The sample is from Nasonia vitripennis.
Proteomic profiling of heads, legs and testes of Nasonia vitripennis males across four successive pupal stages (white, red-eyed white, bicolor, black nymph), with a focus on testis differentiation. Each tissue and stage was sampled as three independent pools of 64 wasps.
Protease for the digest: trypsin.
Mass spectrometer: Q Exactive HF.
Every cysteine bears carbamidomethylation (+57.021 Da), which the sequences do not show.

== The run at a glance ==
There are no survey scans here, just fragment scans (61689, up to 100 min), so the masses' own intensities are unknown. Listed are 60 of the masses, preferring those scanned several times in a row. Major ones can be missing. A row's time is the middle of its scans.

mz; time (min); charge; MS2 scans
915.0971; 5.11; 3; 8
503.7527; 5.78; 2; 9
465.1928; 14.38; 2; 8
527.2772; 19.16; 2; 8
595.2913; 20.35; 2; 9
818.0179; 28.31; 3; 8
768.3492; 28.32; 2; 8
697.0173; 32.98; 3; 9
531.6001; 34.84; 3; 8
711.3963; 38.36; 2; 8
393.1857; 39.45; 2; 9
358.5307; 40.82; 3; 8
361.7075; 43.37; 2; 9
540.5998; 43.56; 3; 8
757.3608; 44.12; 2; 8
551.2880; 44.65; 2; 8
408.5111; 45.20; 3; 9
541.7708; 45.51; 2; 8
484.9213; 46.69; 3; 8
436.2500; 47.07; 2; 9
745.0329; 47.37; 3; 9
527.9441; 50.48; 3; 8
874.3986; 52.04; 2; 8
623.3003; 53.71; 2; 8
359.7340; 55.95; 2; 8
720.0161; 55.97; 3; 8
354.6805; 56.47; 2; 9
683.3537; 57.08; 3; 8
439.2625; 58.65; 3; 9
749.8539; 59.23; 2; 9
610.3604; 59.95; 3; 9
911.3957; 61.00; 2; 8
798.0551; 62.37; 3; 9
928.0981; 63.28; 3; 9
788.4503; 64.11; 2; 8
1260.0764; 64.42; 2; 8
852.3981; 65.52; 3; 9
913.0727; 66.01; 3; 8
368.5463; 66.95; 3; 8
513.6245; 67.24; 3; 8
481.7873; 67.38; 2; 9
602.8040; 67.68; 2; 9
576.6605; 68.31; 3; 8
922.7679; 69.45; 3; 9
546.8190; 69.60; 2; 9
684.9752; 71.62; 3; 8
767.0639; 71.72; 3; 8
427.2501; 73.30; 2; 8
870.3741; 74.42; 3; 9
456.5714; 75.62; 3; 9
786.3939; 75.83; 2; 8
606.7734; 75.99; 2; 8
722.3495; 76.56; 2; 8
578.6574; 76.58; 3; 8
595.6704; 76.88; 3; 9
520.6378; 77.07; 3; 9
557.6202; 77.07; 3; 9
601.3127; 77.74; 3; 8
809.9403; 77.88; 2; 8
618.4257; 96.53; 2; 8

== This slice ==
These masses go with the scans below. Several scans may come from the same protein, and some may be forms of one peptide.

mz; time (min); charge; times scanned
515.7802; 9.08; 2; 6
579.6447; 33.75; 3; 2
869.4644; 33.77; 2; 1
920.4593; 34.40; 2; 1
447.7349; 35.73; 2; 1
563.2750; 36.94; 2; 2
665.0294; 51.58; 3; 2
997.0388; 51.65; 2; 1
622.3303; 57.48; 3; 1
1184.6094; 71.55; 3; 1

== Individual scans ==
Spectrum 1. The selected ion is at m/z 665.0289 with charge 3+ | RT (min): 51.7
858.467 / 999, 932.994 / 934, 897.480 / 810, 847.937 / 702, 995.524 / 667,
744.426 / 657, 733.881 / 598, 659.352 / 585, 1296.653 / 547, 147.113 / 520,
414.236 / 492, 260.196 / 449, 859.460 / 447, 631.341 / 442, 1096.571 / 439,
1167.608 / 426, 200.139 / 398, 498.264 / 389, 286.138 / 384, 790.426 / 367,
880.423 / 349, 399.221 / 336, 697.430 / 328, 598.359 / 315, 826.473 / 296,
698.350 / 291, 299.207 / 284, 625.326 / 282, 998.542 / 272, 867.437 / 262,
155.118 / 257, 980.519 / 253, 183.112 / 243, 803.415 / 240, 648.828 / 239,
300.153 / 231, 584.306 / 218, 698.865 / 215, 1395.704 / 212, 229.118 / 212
Possible identities:
1) KAVDIAVEATHNLNEQLK (prob. 99%)
Matched peaks: 147.113 [y1]; 183.112 [b2-NH3]; 200.139 [b2]; 229.118 [internal DI]; 260.196 [y2]; 286.138 [internal AVD]; 299.207 [b3]; 300.153 [internal DIA]; 399.221 [internal AVDI]; 414.236 [b4]; 498.264 [y8++]; 584.306 [y10++]; 598.359 [b6]; 625.326 [b12++]; 631.341 [y5]; 648.828 [y11++]; 659.352 [prec-NH3+++]; 697.430 [b7]; 733.881 [y13++]; 744.426 [y6]; 790.426 [y14++]; 803.415 [b15++]; 826.473 [b8]; 847.937 [y15++]; 858.467 [y7]; 867.437 [b16++]; 897.480 [y16++]; 932.994 [y17++]; 995.524 [y8]; 998.542 [b10]; 1096.571 [y9]; 1167.608 [y10]; 1296.653 [y11]; 1395.704 [y12]

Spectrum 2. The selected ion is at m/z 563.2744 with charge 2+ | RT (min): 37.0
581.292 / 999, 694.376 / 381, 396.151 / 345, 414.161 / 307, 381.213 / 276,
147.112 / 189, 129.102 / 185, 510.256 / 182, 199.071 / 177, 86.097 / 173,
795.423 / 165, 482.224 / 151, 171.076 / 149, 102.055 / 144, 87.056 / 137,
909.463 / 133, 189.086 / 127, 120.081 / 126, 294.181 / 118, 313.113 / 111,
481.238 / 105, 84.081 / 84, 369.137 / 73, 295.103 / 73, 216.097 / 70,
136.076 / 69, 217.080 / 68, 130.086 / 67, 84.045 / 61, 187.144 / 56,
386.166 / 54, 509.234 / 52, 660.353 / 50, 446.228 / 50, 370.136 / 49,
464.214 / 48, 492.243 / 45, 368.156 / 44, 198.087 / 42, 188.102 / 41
Possible identities:
1) ESNTIAESFK (prob. 99%)
Matched peaks: 84.045 [imm(E-H2O)]; 84.081 [imm(K-NH3)]; 86.097 [imm(L/I)]; 87.056 [imm(N)]; 102.055 [a1]; 120.081 [imm(F)]; 129.102 [y1-H2O]; 130.086 [y1-NH3]; 147.112 [y1]; 188.102 [internal NT-CO]; 189.086 [a2]; 198.087 [internal NT-H2O]; 199.071 [b2-H2O]; 216.097 [internal NT]; 217.080 [b2]; 294.181 [y2]; 313.113 [b3-H2O]; 381.213 [y3]; 414.161 [b4-H2O]; 446.228 [y8-H2O++]; 492.243 [y4-H2O]; 510.256 [y4]; 581.292 [y5]; 694.376 [y6]; 795.423 [y7]; 909.463 [y8]

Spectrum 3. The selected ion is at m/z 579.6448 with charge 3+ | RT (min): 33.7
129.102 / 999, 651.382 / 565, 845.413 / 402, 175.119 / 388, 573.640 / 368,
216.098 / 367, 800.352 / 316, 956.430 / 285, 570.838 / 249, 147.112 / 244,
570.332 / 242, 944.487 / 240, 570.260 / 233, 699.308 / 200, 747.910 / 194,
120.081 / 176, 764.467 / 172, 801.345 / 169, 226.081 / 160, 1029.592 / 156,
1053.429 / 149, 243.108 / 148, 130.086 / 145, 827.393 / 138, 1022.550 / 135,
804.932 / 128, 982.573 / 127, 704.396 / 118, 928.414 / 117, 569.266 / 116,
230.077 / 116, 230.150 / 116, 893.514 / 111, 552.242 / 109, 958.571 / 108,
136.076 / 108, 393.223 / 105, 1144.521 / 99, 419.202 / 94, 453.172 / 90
Possible identities:
1) QNSGTVKEEIAGFTKK (prob. 99%)
Matched peaks: 120.081 [imm(F)]; 129.102 [y1-H2O]; 130.086 [y1-NH3]; 147.112 [y1]; 226.081 [b2-NH3]; 230.150 [internal TK]; 243.108 [b2]; 569.266 [b6-H2O]; 573.640 [prec-H2O+++]; 651.382 [y6]; 704.396 [y13++]; 747.910 [y14++]; 764.467 [y7]; 804.932 [y15++]; 827.393 [b8-NH3]; 893.514 [y8]; 956.430 [b9-NH3]; 1022.550 [y9]

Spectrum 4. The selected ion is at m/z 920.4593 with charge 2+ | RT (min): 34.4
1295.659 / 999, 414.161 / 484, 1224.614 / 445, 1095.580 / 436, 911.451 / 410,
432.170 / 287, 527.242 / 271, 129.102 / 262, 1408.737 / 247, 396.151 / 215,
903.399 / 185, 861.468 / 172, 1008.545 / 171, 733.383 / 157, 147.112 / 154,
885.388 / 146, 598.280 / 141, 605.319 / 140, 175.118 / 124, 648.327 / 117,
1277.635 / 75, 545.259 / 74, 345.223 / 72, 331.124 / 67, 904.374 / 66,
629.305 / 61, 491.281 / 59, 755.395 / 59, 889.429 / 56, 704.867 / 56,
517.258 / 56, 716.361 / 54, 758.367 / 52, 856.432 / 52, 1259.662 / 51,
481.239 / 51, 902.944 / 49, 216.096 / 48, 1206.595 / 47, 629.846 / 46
Against scan 2, this peptide measures about 714.37 Da heavier. Recurring here: scan 2's y1. Moved by the same mass: scan 2's y2 to 1008.545 (y9 here), y3 to 1095.580 (y10 here), y4 to 1224.614 (y11 here), y5 to 1295.659 (y12 here), y6 to 1408.737 (y13 here).
Possible identities:
1) ESNTIAESFKQNSGTVK (prob. 99%)
Matched peaks: 129.102 [y1-H2O]; 147.112 [y1]; 216.096 [internal NT]; 331.124 [b3]; 414.161 [b4-H2O]; 432.170 [b4]; 491.281 [y5]; 517.258 [a5]; 527.242 [b5-H2O]; 545.259 [b5]; 598.280 [b6-H2O]; 605.319 [y6]; 648.327 [y12++]; 704.867 [y13++]; 716.361 [y7-NH3]; 733.383 [y7]; 755.395 [y14++]; 861.468 [y8]; 911.451 [prec-H2O++]; 1008.545 [y9]; 1095.580 [y10]; 1206.595 [y11-H2O]; 1224.614 [y11]; 1277.635 [y12-H2O]; 1295.659 [y12]; 1408.737 [y13]

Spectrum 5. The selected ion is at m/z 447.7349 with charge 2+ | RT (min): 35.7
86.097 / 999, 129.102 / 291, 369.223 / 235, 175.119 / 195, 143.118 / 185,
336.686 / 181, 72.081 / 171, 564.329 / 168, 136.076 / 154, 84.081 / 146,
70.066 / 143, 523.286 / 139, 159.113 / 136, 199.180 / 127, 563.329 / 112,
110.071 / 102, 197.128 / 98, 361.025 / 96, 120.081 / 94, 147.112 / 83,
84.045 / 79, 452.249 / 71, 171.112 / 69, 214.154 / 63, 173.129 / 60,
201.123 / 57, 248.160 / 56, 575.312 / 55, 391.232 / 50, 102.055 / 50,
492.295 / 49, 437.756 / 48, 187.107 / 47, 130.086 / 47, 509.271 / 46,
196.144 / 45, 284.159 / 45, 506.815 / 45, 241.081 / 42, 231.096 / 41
Possible identities:
1) EEIAGFTK (prob. 90%)
Matched peaks: 84.045 [imm(E-H2O)]; 84.081 [imm(K-NH3)]; 86.097 [imm(L/I)]; 102.055 [a1]; 120.081 [imm(F)]; 129.102 [y1-H2O]; 130.086 [y1-NH3]; 147.112 [y1]; 231.096 [a2]; 241.081 [b2-H2O]; 248.160 [y2]; 452.249 [y4]; 523.286 [y5]

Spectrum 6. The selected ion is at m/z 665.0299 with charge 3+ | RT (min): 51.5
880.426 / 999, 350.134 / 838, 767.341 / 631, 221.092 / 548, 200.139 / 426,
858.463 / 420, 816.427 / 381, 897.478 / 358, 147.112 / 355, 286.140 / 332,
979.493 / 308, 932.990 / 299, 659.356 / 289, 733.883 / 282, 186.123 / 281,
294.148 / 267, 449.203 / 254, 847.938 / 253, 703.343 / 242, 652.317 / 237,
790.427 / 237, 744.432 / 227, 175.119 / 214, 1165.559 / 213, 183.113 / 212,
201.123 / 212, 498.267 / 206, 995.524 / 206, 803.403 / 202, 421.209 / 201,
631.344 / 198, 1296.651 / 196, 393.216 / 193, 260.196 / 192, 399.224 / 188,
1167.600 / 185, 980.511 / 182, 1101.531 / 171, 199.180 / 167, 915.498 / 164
The same precursor as scan 1 and at about the same time. Shared peaks include scan 1's y8++, y10, y11, y13++, y14++, y15++, y16++ and y17++.
Possible identities:
1) KAVDIAVEATHNLNEQLK (prob. 99%)
Matched peaks: 147.112 [y1]; 183.113 [b2-NH3]; 200.139 [b2]; 260.196 [y2]; 286.140 [internal AVD]; 399.224 [internal AVDI]; 498.267 [y8++]; 631.344 [y5]; 659.356 [prec-NH3+++]; 733.883 [y13++]; 744.432 [y6]; 790.427 [y14++]; 847.938 [y15++]; 858.463 [y7]; 897.478 [y16++]; 932.990 [y17++]; 995.524 [y8]; 1167.600 [y10]; 1296.651 [y11]
Probable co-eluting peptide: YGEVIDCVVM[Oxidation]K (2+, m/z 664.82): 221.092 [b2]; 294.148 [y2]; 350.134 [b3]; 393.216 [y3]; 449.203 [b4]; 652.317 [y5]; 767.341 [y6]; 880.426 [y7]; 979.493 [y8]; 1165.559 [y10]

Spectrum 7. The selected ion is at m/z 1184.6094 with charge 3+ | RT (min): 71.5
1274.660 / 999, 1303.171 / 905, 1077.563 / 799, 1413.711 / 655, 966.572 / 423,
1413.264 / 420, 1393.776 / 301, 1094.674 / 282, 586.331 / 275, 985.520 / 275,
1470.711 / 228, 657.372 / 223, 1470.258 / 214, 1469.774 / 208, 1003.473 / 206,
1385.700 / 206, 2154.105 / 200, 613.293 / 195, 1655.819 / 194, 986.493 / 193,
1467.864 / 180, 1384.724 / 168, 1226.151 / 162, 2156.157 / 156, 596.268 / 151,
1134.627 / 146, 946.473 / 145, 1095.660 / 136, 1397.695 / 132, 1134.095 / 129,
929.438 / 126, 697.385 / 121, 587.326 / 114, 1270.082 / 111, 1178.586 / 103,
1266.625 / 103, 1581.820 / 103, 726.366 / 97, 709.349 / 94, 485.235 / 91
Possible identities: no confident match

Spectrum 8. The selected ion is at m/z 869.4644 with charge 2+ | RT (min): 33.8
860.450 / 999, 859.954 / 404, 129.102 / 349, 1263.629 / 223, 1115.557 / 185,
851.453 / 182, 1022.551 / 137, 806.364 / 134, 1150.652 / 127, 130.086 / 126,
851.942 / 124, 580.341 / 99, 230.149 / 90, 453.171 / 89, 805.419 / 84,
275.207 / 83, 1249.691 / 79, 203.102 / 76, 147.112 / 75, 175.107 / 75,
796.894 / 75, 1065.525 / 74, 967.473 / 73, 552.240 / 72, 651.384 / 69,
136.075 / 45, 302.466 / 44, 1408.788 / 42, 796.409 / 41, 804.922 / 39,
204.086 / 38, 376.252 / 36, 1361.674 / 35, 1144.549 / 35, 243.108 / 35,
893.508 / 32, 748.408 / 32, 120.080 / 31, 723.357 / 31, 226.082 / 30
Possible identities:
1) QNSGTVKEEIAGFTKK as its M+1 isotope (prob. 99%)
Matched peaks: 120.080 [imm(F)]; 129.102 [y1-H2O]; 130.086 [y1-NH3]; 147.112 [y1]; 226.082 [b2-NH3]; 230.149 [internal TK]; 243.108 [b2]; 275.207 [y2]; 376.252 [y3]; 580.341 [y5]; 651.384 [y6]; 723.357 [b14-NH3++]; 796.409 [y15-NH3++]; 804.922 [y15++]; 805.419 [y15++ isotope]; 859.954 [prec-H2O++]; 860.450 [prec-NH3++]; 893.508 [y8]; 1022.551 [y9]; 1150.652 [y10]; 1249.691 [y11]; 1361.674 [b13]

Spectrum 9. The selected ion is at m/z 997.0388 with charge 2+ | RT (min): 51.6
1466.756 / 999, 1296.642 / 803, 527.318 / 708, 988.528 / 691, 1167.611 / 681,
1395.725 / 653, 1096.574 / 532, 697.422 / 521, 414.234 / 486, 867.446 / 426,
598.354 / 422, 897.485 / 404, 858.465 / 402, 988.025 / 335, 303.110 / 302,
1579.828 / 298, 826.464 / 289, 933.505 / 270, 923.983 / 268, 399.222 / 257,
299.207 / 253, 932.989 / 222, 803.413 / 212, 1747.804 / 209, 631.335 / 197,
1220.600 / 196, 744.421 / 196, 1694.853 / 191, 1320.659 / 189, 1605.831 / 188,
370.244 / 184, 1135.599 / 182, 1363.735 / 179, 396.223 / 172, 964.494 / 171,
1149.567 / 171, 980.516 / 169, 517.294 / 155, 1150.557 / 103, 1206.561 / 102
Same neutral mass as scan 1, in a different charge state and at about the same time. Shared peaks include that scan's y6, y7, y9, y10, y11, y12, y16++ and y17++.
Possible identities:
1) KAVDIAVEATHNLNEQLK (prob. 99%)
Matched peaks: 299.207 [b3]; 370.244 [y3-H2O]; 396.223 [b4-H2O]; 399.222 [internal AVDI]; 414.234 [b4]; 517.294 [y4]; 527.318 [b5]; 598.354 [b6]; 631.335 [y5]; 697.422 [b7]; 744.421 [y6]; 803.413 [b15++]; 826.464 [b8]; 858.465 [y7]; 867.446 [b16++]; 897.485 [y16++]; 923.983 [b17++]; 932.989 [y17++]; 988.025 [prec-H2O++]; 988.528 [prec-NH3++]; 1096.574 [y9]; 1135.599 [b11]; 1167.611 [y10]; 1296.642 [y11]; 1395.725 [y12]; 1466.756 [y13]; 1579.828 [y14]; 1605.831 [b15]; 1694.853 [y15]

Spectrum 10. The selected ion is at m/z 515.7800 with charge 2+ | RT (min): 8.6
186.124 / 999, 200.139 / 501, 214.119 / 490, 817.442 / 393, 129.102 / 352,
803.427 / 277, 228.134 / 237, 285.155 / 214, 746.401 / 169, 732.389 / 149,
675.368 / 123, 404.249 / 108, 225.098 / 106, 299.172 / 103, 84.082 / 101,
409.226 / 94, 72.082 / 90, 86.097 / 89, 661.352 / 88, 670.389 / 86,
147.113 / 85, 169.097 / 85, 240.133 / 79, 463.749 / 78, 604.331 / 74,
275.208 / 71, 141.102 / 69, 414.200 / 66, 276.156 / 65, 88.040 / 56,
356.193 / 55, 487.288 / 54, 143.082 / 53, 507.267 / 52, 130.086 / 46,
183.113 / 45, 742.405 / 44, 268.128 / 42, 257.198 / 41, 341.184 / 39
Possible identities:
1) NVAAAAEKKE (prob. 99%)
Matched peaks: 72.082 [imm(V)]; 84.082 [imm(K-NH3)]; 143.082 [internal AA]; 186.124 [a2]; 214.119 [b2]; 257.198 [internal KK]; 268.128 [b3-NH3]; 276.156 [y2]; 285.155 [b3]; 356.193 [b4]; 404.249 [y3]; 409.226 [y8++]; 507.267 [prec-NH3++]; 604.331 [y5]; 675.368 [y6]; 746.401 [y7]; 817.442 [y8]
Probable co-eluting peptide: NLAASSPDKK (2+, m/z 515.78): 147.113 [y1]; 228.134 [b2]; 275.208 [y2]; 299.172 [b3]; 487.288 [y4]; 661.352 [y6]; 732.389 [y7]; 803.427 [y8]

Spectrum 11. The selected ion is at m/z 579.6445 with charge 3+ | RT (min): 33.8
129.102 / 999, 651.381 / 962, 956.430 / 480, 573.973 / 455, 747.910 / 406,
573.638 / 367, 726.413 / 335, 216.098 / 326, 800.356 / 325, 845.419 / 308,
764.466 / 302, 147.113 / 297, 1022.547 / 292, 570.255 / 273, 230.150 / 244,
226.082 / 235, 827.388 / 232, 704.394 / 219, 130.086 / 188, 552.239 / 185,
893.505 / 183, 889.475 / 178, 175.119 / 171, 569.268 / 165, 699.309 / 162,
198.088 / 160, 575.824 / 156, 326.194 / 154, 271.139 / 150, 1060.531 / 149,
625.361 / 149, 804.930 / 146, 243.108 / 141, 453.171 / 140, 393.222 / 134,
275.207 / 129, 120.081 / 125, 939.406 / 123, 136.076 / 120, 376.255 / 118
Same precursor as scan 3 and at about the same time. The peaks in common include scan 3's y1, y6, y7, y8, y9, y13++, y14++ and y15++.
Possible identities:
1) QNSGTVKEEIAGFTKK (prob. 99%)
Matched peaks: 120.081 [imm(F)]; 129.102 [y1-H2O]; 130.086 [y1-NH3]; 147.113 [y1]; 226.082 [b2-NH3]; 230.150 [internal TK]; 243.108 [b2]; 275.207 [y2]; 326.194 [y6++]; 376.255 [y3]; 569.268 [b6-H2O]; 570.255 [b6-NH3]; 573.638 [prec-H2O+++]; 573.973 [prec-NH3+++]; 575.824 [y10++]; 625.361 [y11++]; 651.381 [y6]; 704.394 [y13++]; 747.910 [y14++]; 764.466 [y7]; 804.930 [y15++]; 827.388 [b8-NH3]; 893.505 [y8]; 956.430 [b9-NH3]; 1022.547 [y9]

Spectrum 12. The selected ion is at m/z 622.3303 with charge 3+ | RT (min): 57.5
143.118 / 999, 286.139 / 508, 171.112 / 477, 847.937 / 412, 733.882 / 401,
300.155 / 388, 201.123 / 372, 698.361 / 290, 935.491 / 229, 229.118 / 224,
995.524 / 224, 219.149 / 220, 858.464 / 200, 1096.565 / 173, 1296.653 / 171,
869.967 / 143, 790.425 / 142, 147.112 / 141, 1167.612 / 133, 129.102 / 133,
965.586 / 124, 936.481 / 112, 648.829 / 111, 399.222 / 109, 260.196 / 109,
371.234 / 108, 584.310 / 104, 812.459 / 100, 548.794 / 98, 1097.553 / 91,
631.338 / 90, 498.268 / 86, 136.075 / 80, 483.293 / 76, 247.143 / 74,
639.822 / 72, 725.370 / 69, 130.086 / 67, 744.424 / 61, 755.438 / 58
Compared with scan 9, this peptide measures about 128.09 Da lighter. Recurring here: that scan's y5, y6, y7, y9, y10 and y11. Moved by the same mass: that scan's b3 to 171.112 (b2 here), b4 to 286.139 (b3 here), b5 to 399.222 (b4 here).
Possible identities:
1) AVDIAVEATHNLNEQLK (prob. 99%)
Matched peaks: 129.102 [y1-H2O]; 130.086 [y1-NH3]; 143.118 [a2]; 147.112 [y1]; 171.112 [b2]; 201.123 [internal DI-CO]; 229.118 [internal DI]; 260.196 [y2]; 286.139 [b3]; 300.155 [internal DIA]; 399.222 [b4]; 498.268 [y8++]; 548.794 [y9++]; 584.310 [y10++]; 631.338 [y5]; 639.822 [y11-H2O++]; 648.829 [y11++]; 725.370 [y13-NH3++]; 733.882 [y13++]; 744.424 [y6]; 790.425 [y14++]; 847.937 [y15++]; 858.464 [y7]; 995.524 [y8]; 1096.565 [y9]; 1167.612 [y10]; 1296.653 [y11]

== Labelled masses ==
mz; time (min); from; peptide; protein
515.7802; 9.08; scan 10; NVAAAAEKKE; Apolipophorin-III (A0A7M7G3C1)
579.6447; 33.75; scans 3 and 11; QNSGTVKEEIAGFTKK; Apolipophorin-III (A0A7M7G3C1)
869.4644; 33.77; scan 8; QNSGTVKEEIAGFTKK as its M+1 isotope; Apolipophorin-III (A0A7M7G3C1)
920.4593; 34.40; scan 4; ESNTIAESFKQNSGTVK; Apolipophorin-III (A0A7M7G3C1)
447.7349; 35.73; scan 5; EEIAGFTK; Apolipophorin-III (A0A7M7G3C1)
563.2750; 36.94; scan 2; ESNTIAESFK; Apolipophorin-III (A0A7M7G3C1)
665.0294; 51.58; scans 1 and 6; KAVDIAVEATHNLNEQLK; Apolipophorin-III (A0A7M7G3C1)
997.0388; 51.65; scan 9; KAVDIAVEATHNLNEQLK; Apolipophorin-III (A0A7M7G3C1)
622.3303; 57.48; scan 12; AVDIAVEATHNLNEQLK; Apolipophorin-III (A0A7M7G3C1)
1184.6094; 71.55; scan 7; unknown; -

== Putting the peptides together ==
- Scans 1, 2, 3, 4, 5, 6, 8, 9, 10, 11 and 12: 7 peptides of Apolipophorin-III (A0A7M7G3C1). These scans cover residues 139-191 of its 191 residues.